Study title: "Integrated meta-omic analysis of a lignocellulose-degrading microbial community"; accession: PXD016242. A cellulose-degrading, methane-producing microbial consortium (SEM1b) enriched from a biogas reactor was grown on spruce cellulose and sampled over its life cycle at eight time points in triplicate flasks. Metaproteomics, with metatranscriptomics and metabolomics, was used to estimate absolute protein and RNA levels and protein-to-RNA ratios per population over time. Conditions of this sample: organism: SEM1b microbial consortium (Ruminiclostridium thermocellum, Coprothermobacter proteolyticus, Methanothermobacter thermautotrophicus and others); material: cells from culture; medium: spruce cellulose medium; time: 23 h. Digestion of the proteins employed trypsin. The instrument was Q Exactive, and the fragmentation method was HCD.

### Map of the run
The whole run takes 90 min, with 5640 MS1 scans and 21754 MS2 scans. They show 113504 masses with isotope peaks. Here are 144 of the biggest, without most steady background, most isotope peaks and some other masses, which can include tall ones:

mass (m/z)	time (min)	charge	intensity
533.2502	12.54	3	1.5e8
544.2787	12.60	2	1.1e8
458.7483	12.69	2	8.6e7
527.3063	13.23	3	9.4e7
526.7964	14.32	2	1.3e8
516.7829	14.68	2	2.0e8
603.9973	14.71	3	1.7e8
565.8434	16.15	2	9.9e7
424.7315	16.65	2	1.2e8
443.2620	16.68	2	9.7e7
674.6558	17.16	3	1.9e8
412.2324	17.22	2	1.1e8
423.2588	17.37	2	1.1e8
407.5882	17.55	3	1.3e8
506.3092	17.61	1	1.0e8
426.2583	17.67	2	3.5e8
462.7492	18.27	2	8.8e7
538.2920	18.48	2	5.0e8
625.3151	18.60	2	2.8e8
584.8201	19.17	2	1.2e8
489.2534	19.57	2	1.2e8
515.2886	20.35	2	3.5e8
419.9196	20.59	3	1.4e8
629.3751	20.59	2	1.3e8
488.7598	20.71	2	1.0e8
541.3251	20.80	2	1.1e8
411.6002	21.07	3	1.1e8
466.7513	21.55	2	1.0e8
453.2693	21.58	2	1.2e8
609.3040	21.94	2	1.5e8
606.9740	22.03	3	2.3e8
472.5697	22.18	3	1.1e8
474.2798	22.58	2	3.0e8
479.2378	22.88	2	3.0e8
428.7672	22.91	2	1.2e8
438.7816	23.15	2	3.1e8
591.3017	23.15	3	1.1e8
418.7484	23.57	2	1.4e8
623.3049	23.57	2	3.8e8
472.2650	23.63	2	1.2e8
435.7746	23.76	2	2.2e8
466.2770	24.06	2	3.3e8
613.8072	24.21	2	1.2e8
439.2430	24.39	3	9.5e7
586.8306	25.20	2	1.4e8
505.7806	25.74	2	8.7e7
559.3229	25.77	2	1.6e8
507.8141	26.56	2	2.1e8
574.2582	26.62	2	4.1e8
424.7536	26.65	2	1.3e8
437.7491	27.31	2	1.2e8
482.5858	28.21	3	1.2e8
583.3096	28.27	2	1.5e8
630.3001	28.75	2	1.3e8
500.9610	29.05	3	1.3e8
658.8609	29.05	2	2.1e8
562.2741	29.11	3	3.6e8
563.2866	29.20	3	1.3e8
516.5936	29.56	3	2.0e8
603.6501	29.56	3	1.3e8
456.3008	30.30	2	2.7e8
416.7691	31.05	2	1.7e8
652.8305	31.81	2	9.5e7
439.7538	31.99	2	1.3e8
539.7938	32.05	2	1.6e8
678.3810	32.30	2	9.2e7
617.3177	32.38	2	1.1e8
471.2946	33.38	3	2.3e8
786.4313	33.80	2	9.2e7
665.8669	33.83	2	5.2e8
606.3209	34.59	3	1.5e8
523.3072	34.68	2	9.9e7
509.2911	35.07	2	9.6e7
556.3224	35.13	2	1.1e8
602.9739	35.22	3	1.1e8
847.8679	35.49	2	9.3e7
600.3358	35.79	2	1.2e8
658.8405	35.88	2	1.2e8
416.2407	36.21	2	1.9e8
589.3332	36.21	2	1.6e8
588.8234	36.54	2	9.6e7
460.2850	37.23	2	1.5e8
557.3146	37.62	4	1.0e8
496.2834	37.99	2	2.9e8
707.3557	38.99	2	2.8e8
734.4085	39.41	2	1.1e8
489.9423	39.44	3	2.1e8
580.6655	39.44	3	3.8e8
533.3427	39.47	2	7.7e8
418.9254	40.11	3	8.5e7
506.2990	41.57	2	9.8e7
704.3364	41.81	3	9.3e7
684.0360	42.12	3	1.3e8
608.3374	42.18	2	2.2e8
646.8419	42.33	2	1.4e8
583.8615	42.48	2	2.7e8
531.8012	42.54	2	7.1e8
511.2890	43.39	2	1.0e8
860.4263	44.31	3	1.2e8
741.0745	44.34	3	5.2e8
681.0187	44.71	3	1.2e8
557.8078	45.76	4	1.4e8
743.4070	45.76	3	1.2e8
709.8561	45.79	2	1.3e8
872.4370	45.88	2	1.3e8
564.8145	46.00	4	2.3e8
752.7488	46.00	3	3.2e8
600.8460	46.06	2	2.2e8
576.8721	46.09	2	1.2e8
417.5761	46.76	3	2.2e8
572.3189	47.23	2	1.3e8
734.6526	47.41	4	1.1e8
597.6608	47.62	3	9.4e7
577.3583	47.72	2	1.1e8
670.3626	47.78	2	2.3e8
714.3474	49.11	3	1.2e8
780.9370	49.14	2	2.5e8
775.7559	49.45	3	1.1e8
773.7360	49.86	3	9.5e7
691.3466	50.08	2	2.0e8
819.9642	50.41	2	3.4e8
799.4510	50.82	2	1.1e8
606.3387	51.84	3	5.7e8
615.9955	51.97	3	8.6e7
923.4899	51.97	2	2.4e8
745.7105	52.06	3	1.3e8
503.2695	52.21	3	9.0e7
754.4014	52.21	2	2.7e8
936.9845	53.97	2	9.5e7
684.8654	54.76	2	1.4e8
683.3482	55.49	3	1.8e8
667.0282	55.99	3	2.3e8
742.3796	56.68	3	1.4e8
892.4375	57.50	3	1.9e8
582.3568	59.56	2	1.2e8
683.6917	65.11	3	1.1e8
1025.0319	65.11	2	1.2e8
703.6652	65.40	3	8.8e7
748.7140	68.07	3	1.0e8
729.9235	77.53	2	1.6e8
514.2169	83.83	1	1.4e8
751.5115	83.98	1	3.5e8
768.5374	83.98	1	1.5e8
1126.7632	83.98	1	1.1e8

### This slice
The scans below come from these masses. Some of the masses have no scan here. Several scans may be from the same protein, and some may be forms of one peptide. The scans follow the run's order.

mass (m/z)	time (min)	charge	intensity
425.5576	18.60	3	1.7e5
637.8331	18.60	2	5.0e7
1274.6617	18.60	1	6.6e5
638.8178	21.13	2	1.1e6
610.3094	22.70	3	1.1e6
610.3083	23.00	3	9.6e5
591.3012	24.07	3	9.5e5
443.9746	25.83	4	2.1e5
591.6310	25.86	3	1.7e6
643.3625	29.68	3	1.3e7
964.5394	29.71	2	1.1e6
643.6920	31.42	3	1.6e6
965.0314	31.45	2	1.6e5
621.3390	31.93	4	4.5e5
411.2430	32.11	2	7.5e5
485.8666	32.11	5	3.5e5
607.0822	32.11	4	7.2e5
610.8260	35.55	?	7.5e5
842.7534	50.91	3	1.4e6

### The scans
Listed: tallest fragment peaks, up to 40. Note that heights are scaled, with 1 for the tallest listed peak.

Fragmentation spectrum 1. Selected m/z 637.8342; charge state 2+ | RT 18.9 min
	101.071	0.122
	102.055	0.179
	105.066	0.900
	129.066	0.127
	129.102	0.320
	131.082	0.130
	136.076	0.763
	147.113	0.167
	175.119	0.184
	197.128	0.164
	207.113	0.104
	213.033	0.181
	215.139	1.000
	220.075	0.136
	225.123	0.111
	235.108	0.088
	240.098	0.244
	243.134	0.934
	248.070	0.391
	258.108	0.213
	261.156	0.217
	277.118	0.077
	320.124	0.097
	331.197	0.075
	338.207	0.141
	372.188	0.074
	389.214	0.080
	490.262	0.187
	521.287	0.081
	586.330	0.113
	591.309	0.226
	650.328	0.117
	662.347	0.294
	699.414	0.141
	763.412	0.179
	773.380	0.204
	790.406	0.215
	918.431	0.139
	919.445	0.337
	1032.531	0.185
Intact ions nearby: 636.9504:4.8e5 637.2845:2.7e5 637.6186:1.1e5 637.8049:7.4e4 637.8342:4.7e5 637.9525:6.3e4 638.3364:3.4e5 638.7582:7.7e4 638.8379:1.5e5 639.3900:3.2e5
Interpretation: ELLEQATTQNK
Match probability: 99%
From: Phosphoglycerate kinase (pgk, B5Y8I0, Coprothermobacter proteolyticus)
Explained peaks: 215.139 = a2; 243.134 = b2; 919.445 = y8; 129.102 = y1-H2O; 662.347 = y6; 240.098 = int EQ-H2O; 591.309 = y5; 261.156 = y2; 790.406 = y7; 258.108 = int EQ; 773.380 = y7-NH3; 490.262 = y4; 1032.531 = y9; 102.055 = a1; 147.113 = y1; 338.207 = b3-H2O; 101.071 = imm. Q; 225.123 = b2-H2O; 389.214 = y3; 372.188 = y3-NH3

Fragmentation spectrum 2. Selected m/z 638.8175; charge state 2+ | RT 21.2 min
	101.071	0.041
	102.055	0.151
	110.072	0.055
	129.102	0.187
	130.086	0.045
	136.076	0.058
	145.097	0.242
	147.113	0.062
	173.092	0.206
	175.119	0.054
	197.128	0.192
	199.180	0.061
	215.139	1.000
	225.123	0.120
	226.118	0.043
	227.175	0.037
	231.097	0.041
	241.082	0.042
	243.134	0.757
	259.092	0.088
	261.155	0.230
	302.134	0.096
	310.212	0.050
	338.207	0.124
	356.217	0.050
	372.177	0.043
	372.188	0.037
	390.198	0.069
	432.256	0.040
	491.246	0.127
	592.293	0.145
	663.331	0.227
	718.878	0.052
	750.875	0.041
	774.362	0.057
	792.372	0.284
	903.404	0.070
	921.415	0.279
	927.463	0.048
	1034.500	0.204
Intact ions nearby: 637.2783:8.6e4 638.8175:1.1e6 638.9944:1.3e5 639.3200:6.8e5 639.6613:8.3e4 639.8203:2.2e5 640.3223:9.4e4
Relative to scan 1, this peptide measures about 1.97 Da heavier. Shared peaks include scan 1's b2, y1 and y2. Moved by the same mass: that scan's y7 to 792.372, y8 to 921.415, y9 to 1034.500.
Interpretation: ELLEQ[Deamidated]ATTQ[Deamidated]NK
Match probability: 95%
From: Phosphoglycerate kinase (pgk, B5Y8I0, Coprothermobacter proteolyticus)
Explained peaks: 215.139 = a2; 243.134 = b2; 792.372 = y7; 921.415 = y8; 145.097 = int AT-CO; 261.155 = y2; 663.331 = y6; 173.092 = int AT; 1034.500 = y9; 129.102 = y1-H2O; 102.055 = a1; 592.293 = y5; 491.246 = y4; 338.207 = b3-H2O; 225.123 = b2-H2O; 302.134 = int Q[Deamidated]AT; 259.092 = int EQ[Deamidated]; 903.404 = y8-H2O; 390.198 = y3; 147.113 = y1; 199.180 = int LL-CO; 774.362 = y7-H2O; 356.217 = b3; 130.086 = y1-NH3; 372.177 = int LEQ[Deamidated]; 241.082 = int EQ[Deamidated]-H2O; 231.097 = int TQ[Deamidated]; 372.188 = y3-H2O; 227.175 = int LL

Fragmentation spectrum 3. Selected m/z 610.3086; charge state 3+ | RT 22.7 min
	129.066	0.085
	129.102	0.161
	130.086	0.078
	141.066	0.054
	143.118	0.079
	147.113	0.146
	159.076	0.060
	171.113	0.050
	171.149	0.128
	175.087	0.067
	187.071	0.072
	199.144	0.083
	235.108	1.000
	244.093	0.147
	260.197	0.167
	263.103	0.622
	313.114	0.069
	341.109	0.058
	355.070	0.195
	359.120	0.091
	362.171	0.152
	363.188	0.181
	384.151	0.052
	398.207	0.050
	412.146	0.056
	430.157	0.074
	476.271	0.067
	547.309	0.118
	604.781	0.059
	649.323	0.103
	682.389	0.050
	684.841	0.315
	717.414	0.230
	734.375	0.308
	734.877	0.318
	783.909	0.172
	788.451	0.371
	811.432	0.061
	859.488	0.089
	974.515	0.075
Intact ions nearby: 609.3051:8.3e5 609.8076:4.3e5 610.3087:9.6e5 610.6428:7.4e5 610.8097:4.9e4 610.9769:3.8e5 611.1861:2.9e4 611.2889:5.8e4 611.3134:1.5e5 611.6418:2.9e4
Interpretation: DFVVADENKEH[Carbamidomethyl]VEIK
Match probability: 60%
Close rivals: DFVVADENKEHVE[Carbamidomethyl]IK 10%
Positional isomers that this scan does not fully resolve.
From: Phosphoglycerate kinase (pgk, B5Y8I0, Coprothermobacter proteolyticus), if the peptide is right
Explained peaks under the best match: 235.108 = a2; 263.103 = b2; 734.877 = y12^2+ isotope; 684.841 = y11^2+; 734.375 = y12^2+; 783.909 = y13^2+; 260.197 = y2; 129.102 = y1-H2O; 362.171 = b3; 244.093 = int EN; 147.113 = y1; 171.149 = int VV-CO; 649.323 = y10^2+; 359.120 = int DEN; 199.144 = int VV; 143.118 = int VA-CO; 130.086 = y1-NH3; 430.157 = int ADEN; 187.071 = int AD; 811.432 = y6; 159.076 = int AD-CO; 341.109 = int DEN-H2O; 682.389 = y5; 171.113 = int VA

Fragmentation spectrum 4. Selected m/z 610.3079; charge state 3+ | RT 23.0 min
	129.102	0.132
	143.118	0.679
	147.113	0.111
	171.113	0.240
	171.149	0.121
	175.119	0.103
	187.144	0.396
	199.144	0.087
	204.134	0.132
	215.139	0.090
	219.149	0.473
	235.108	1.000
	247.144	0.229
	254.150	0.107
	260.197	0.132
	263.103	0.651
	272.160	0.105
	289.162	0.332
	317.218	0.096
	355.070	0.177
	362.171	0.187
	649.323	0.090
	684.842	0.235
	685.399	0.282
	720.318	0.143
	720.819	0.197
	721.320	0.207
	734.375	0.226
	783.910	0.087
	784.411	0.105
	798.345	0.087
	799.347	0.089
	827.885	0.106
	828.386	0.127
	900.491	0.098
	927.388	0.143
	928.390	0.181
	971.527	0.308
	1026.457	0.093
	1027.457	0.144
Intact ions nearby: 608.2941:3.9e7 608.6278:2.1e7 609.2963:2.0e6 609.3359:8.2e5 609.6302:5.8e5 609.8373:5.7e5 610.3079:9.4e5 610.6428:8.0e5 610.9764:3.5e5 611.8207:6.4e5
Interpretation: DFVVADENK[Carbamidomethyl]EHVEIK
Match probability: 15%
Close rivals: DFVVADENKEH[Carbamidomethyl]VEIK 10%
Positional isomers that this scan does not fully resolve.
From: Phosphoglycerate kinase (pgk, B5Y8I0, Coprothermobacter proteolyticus), if the peptide is right
Explained peaks under the best match: 235.108 = a2; 263.103 = b2; 684.842 = y11^2+; 734.375 = y12^2+; 362.171 = b3; 260.197 = y2; 129.102 = y1-H2O; 147.113 = y1; 784.411 = y13^2+ isotope; 649.323 = y10^2+; 783.910 = y13^2+

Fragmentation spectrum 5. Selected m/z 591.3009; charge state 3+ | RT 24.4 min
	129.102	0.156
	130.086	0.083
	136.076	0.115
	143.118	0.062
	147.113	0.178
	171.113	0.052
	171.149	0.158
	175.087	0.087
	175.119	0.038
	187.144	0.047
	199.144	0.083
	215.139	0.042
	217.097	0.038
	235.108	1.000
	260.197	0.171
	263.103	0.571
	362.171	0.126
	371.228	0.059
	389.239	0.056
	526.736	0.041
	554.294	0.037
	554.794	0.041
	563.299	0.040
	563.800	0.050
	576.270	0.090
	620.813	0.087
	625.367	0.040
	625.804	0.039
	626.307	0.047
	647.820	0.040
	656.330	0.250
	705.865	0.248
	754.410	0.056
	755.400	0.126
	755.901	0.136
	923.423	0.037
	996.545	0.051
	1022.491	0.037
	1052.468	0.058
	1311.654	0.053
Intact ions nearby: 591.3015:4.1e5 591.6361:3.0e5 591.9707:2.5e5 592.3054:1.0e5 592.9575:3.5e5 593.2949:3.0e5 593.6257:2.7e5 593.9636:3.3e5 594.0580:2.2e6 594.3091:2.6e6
Interpretation: DFVVADENKEHVEIK
Match probability: 99%
From: Phosphoglycerate kinase (pgk, B5Y8I0, Coprothermobacter proteolyticus)
Explained peaks: 235.108 = a2; 263.103 = b2; 656.330 = y11^2+; 705.865 = y12^2+; 147.113 = y1; 260.197 = y2; 171.149 = int VV-CO; 129.102 = y1-H2O; 755.901 = y13^2+ isotope; 362.171 = b3; 755.400 = y13^2+; 620.813 = y10^2+; 199.144 = int VV; 130.086 = y1-NH3; 143.118 = int VA-CO; 371.228 = y3-H2O; 754.410 = y6; 389.239 = y3; 1311.654 = y11; 171.113 = int VA; 996.545 = y8; 563.800 = y9^2+ isotope; 554.794 = y9-H2O^2+ isotope; 625.367 = y5; 647.820 = y11-NH3^2+; 563.299 = y9^2+; 554.294 = y9-H2O^2+

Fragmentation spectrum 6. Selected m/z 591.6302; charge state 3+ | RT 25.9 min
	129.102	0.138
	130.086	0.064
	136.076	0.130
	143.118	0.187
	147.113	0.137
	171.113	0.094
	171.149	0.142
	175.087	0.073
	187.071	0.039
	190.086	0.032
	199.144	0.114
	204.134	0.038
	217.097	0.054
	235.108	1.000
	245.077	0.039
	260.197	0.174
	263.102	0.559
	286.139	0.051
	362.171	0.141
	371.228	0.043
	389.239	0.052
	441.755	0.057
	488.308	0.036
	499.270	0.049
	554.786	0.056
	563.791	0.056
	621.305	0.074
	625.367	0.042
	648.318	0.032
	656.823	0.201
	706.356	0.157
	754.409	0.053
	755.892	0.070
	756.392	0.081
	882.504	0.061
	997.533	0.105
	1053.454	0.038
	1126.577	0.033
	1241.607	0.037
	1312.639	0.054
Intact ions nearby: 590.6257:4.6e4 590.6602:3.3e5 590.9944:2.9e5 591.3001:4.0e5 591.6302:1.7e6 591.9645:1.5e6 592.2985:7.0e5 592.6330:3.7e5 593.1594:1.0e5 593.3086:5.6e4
Compared with scan 5, the neutral mass is about 0.99 Da heavier. The peaks in common include scan 5's b2, b3, y1, y2, y3, y5 and y6. Moved by the same mass, divided by the ion's charge: scan 5's y8 to 997.533, y9^2+ to 563.791, y10^2+ to 621.305, y11 to 1312.639, y11^2+ to 656.823.
Interpretation: DFVVADEN[Deamidated]KEHVEIK
Match probability: 99%
From: Phosphoglycerate kinase (pgk, B5Y8I0, Coprothermobacter proteolyticus)
Explained peaks: 235.108 = a2; 263.102 = b2; 656.823 = y11^2+; 143.118 = int VA-CO; 260.197 = y2; 706.356 = y12^2+; 171.149 = int VV-CO; 362.171 = b3; 129.102 = y1-H2O; 147.113 = y1; 199.144 = int VV; 997.533 = y8; 171.113 = int VA; 756.392 = y13^2+ isotope; 621.305 = y10^2+; 755.892 = y13^2+; 130.086 = y1-NH3; 882.504 = y7; 441.755 = y7^2+; 554.786 = y9-H2O^2+; 563.791 = y9^2+; 1312.639 = y11; 754.409 = y6; 389.239 = y3; 286.139 = int VAD; 499.270 = y8^2+; 371.228 = y3-H2O; 625.367 = y5; 245.077 = int DE; 187.071 = int AD; 1241.607 = y10; 488.308 = y4; 1126.577 = y9

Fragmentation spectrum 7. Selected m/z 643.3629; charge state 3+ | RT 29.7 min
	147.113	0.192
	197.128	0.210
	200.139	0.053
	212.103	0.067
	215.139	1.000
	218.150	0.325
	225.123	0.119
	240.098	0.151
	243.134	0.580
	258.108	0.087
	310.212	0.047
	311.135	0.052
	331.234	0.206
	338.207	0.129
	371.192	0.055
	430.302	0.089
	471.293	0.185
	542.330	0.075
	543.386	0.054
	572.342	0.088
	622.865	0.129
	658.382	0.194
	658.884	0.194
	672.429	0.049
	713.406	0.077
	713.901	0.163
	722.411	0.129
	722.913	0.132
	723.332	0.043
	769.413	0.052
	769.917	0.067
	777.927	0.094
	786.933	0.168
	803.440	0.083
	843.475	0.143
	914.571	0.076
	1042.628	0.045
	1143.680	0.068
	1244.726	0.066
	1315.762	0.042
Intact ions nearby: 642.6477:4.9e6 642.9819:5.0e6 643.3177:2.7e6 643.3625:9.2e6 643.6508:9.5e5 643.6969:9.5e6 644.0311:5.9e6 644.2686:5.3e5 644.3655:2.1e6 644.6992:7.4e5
Relative to scan 1, this peptide measures about 653.41 Da heavier. The peaks in common include scan 1's b2 and y1. Shifted by that mass: scan 1's y2 to 914.571 (y8 here), y3 to 1042.628 (y9 here), y4 to 1143.680 (y10 here), y5 to 1244.726 (y11 here), y6 to 1315.762 (y12 here).
Interpretation: ELLEQATTQNKEIVLAK
Match probability: 99%
From: Phosphoglycerate kinase (pgk, B5Y8I0, Coprothermobacter proteolyticus)
Explained peaks: 215.139 = a2; 243.134 = b2; 218.150 = y2; 331.234 = y3; 658.884 = y12^2+ isotope; 658.382 = y12^2+; 147.113 = y1; 786.933 = y14^2+; 713.901 = y13-NH3^2+; 240.098 = int EQ-H2O; 843.475 = y15^2+; 722.913 = y13^2+ isotope; 338.207 = b3-H2O; 622.865 = y11^2+; 722.411 = y13^2+; 225.123 = b2-H2O; 777.927 = y14-H2O^2+; 430.302 = y4; 572.342 = y10^2+; 258.108 = int EQ; 713.406 = y13-H2O^2+; 914.571 = y8; 1143.680 = y10; 1244.726 = y11; 371.192 = int LEQ; 543.386 = y5; 200.139 = y2-H2O; 672.429 = y6; 1042.628 = y9; 1315.762 = y12
Likely also present: DKGYSTAVGDEGGFAPNLK [z=3] - 471.293 = y4; 542.330 = y5; 723.332 = b7; 803.440 = y8

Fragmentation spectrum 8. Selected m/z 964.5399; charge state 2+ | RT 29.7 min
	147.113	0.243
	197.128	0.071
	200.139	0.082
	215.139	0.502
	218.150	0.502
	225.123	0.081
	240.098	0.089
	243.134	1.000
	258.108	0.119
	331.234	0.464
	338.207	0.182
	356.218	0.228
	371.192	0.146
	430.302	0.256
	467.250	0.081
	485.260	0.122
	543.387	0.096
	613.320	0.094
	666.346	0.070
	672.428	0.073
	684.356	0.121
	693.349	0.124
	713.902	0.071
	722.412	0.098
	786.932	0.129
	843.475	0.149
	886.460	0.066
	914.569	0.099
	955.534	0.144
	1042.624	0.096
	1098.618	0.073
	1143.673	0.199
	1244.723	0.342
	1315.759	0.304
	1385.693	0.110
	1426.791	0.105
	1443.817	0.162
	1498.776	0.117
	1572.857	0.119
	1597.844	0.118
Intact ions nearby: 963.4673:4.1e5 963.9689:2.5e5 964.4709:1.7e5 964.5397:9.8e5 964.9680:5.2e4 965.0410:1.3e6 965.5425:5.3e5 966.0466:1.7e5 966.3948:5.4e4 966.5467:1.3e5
Same neutral mass as scan 7, at another charge and at about the same time. Shared peaks include scan 7's y8, y9, y10, y11, y12, y13^2+, y14^2+ and y15^2+.
Interpretation: ELLEQATTQNKEIVLAK
Match probability: 99%
From: Phosphoglycerate kinase (pgk, B5Y8I0, Coprothermobacter proteolyticus)
Explained peaks: 243.134 = b2; 215.139 = a2; 218.150 = y2; 331.234 = y3; 1244.723 = y11; 1315.759 = y12; 430.302 = y4; 147.113 = y1; 356.218 = b3; 1143.673 = y10; 338.207 = b3-H2O; 1443.817 = y13; 843.475 = y15^2+; 371.192 = int LEQ; 955.534 = parent-H2O^2+; 786.932 = y14^2+; 693.349 = b12^2+; 485.260 = b4; 684.356 = b6; 1572.857 = y14; 258.108 = int EQ; 1597.844 = b14; 1498.776 = b13; 1385.693 = b12; 1426.791 = y13-NH3; 914.569 = y8; 722.412 = y13^2+; 543.387 = y5; 1042.624 = y9; 613.320 = b5; 240.098 = int EQ-H2O; 200.139 = y2-H2O; 467.250 = b4-H2O; 225.123 = b2-H2O; 672.428 = y6; 713.902 = y13-NH3^2+; 666.346 = b6-H2O

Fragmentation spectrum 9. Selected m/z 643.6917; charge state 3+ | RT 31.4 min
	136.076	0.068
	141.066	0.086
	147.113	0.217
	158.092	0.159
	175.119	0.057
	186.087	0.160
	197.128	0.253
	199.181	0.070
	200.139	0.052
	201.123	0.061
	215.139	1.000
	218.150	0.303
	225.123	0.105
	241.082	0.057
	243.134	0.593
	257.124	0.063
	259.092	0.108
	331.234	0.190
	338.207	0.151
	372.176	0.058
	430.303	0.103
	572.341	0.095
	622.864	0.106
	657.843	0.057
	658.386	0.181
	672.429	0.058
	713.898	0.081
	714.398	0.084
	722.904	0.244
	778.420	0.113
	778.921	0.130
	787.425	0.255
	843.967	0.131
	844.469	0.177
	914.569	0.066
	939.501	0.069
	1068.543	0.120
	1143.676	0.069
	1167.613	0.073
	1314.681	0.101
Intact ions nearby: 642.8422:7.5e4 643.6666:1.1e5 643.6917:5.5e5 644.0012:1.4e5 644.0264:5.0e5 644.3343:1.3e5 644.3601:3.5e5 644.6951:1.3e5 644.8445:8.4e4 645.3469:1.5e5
Against scan 7, the neutral mass is about 0.99 Da heavier. The peaks in common include scan 7's y3, y4, y6, y8, y10, y10^2+, y11^2+ and y12^2+. Shifted by that mass, divided by the ion's charge: that scan's y13^2+ to 722.904, y14^2+ to 787.425, y15^2+ to 843.967.
Interpretation: ELLEQ[Deamidated]ATTQNKEIVLAK
Match probability: 99%
From: Phosphoglycerate kinase (pgk, B5Y8I0, Coprothermobacter proteolyticus)
Explained peaks: 215.139 = a2; 243.134 = b2; 218.150 = y2; 787.425 = y14^2+; 722.904 = y13^2+; 147.113 = y1; 331.234 = y3; 658.386 = y12^2+; 844.469 = y15^2+ isotope; 338.207 = b3-H2O; 843.967 = y15^2+; 778.921 = y14-H2O^2+ isotope; 778.420 = y14-H2O^2+; 259.092 = int EQ[Deamidated]; 622.864 = y11^2+; 225.123 = b2-H2O; 430.303 = y4; 572.341 = y10^2+; 714.398 = y13-NH3^2+; 713.898 = y13-H2O^2+; 1143.676 = y10; 914.569 = y8; 201.123 = y2-NH3; 672.429 = y6; 372.176 = int LEQ[Deamidated]; 241.082 = int EQ[Deamidated]-H2O; 200.139 = y2-H2O

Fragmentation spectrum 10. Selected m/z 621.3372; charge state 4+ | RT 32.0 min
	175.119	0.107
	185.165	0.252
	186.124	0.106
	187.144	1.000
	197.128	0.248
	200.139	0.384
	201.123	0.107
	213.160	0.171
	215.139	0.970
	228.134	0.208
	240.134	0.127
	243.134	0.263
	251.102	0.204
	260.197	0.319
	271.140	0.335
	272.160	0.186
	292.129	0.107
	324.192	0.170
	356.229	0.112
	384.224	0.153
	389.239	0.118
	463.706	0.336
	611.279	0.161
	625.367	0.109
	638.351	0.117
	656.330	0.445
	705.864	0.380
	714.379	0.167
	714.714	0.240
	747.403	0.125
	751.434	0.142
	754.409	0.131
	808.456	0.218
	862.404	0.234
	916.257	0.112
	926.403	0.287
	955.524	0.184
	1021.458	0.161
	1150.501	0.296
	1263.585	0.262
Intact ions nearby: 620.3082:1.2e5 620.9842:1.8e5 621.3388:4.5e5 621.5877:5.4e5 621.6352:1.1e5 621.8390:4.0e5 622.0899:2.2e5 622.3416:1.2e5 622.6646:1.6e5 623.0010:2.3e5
Interpretation: EIVLAK[Carbamidomethyl]DFVVADENKEHVEIK
Match probability: 35%
From: Phosphoglycerate kinase (pgk, B5Y8I0, Coprothermobacter proteolyticus), if the peptide is right
Explained peaks: 215.139 = a2; 656.330 = y11^2+; 705.864 = y12^2+; 260.197 = y2; 243.134 = b2; 714.714 = y18^3+ isotope; 808.456 = b7-H2O; 955.524 = b8-H2O; 324.192 = b3-H2O; 714.379 = y18^3+; 754.409 = y6; 747.403 = y19^3+; 389.239 = y3; 625.367 = y5

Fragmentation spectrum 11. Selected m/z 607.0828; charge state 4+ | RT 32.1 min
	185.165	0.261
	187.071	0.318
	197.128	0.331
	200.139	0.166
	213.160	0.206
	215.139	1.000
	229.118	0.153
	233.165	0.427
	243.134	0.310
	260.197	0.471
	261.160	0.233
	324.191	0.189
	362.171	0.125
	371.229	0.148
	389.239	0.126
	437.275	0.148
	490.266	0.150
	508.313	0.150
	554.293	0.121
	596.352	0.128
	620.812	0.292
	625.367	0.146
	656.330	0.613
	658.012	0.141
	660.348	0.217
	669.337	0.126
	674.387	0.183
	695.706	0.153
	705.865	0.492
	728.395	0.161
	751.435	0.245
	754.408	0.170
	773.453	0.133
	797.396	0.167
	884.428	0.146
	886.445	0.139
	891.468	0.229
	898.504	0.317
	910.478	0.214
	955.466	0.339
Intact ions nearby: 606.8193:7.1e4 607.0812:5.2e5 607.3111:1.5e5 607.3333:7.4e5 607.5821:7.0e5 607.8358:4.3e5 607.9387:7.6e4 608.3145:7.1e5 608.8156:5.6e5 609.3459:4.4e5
Relative to scan 5, the neutral mass is about 653.42 Da heavier. Recurring here: that scan's y2, y3, y5, y6, y10^2+, y11^2+ and y12^2+.
Interpretation: EIVLAKDFVVADENKEHVEIK
Match probability: 90%
From: Phosphoglycerate kinase (pgk, B5Y8I0, Coprothermobacter proteolyticus)
Explained peaks: 215.139 = a2; 656.330 = y11^2+; 705.865 = y12^2+; 260.197 = y2; 187.071 = int AD; 898.504 = b8-H2O; 243.134 = b2; 620.812 = y10^2+; 185.165 = int IV-CO; 751.435 = b7-H2O; 213.160 = int IV; 324.191 = b3-H2O; 754.408 = y6; 200.139 = int AK; 728.395 = y19^3+; 229.118 = int VE; 508.313 = b5-H2O; 490.266 = y8-NH3^2+; 371.229 = y3-H2O; 437.275 = b4-H2O; 625.367 = y5; 886.445 = y15^2+; 389.239 = y3; 362.171 = int DFV; 554.293 = y9-H2O^2+

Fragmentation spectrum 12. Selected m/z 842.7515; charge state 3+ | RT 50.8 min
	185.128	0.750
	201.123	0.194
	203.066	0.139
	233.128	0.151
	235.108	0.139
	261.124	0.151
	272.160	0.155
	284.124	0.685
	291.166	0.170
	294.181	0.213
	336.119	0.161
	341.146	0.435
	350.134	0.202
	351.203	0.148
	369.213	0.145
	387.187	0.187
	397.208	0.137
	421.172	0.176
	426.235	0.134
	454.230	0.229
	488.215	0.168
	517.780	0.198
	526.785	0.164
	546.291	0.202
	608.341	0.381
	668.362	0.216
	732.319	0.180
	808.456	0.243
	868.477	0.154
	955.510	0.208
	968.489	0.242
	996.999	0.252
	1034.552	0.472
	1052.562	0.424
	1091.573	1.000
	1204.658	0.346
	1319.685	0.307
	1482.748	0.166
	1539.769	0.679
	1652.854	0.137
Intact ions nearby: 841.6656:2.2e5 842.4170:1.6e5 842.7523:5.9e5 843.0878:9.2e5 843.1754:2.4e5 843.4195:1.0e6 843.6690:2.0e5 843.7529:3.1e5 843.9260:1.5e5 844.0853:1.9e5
Interpretation: AISDFGPADIGYDIGPESIK[Carbamidomethyl]EFK
Match probability: 60%
Close rivals: AISDFGPADIGYDIGPESIKE[Carbamidomethyl]FK 10%; AISDFGPADIGYDIGPESIKEFK[Carbamidomethyl] 5%
Positional isomers that this scan does not fully resolve.
From: Phosphoglycerate kinase (pgk, B5Y8I0, Coprothermobacter proteolyticus), if the peptide is right
Explained peaks under the best match: 1091.573 = y9; 185.128 = b2; 284.124 = int PAD; 1539.769 = y13; 1034.552 = y8; 341.146 = int GPAD; 608.341 = y4; 1204.658 = y10; 1319.685 = y11; 996.999 = y18^2+; 808.456 = y6; 968.489 = y17^2+; 454.230 = int PADIG; 294.181 = y2; 350.134 = int SDF; 546.291 = y9^2+; 517.780 = y8^2+; 201.123 = int IS; 387.187 = b4; 1482.748 = y12; 336.119 = int GYD; 272.160 = b3; 203.066 = int SD; 1652.854 = y14; 397.208 = int PADI

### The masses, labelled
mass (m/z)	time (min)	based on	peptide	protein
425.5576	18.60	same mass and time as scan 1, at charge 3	ELLEQATTQNK	pgk
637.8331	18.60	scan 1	ELLEQATTQNK	pgk
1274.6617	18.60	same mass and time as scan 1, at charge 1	ELLEQATTQNK	pgk
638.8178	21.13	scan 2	ELLEQ[Deamidated]ATTQ[Deamidated]NK	pgk
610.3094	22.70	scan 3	DFVVADENKEH[Carbamidomethyl]VEIK (uncertain)	pgk, if the peptide is right
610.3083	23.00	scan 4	DFVVADENK[Carbamidomethyl]EHVEIK (only a guess)	pgk, if the peptide is right
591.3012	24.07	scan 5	DFVVADENKEHVEIK	pgk
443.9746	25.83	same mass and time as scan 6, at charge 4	DFVVADEN[Deamidated]KEHVEIK	pgk
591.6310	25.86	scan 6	DFVVADEN[Deamidated]KEHVEIK	pgk
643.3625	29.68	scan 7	ELLEQATTQNKEIVLAK	pgk
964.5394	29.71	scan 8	ELLEQATTQNKEIVLAK	pgk
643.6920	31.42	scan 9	ELLEQ[Deamidated]ATTQNKEIVLAK	pgk
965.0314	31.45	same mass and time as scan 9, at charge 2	ELLEQ[Deamidated]ATTQNKEIVLAK	pgk
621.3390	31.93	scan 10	EIVLAK[Carbamidomethyl]DFVVADENKEHVEIK (only a guess)	pgk, if the peptide is right
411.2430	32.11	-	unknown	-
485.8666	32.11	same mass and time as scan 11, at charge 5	EIVLAKDFVVADENKEHVEIK	pgk
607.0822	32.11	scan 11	EIVLAKDFVVADENKEHVEIK	pgk
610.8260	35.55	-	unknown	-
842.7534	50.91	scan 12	AISDFGPADIGYDIGPESIK[Carbamidomethyl]EFK (uncertain)	pgk, if the peptide is right

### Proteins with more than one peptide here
- Scans 1, 2, 5, 6, 7, 8, 9 and 11: 4 peptides of Phosphoglycerate kinase (pgk, B5Y8I0, Coprothermobacter proteolyticus). These scans cover residues 249-280 of its 393 residues. Scans 3, 4, 10 and 12 may belong here too.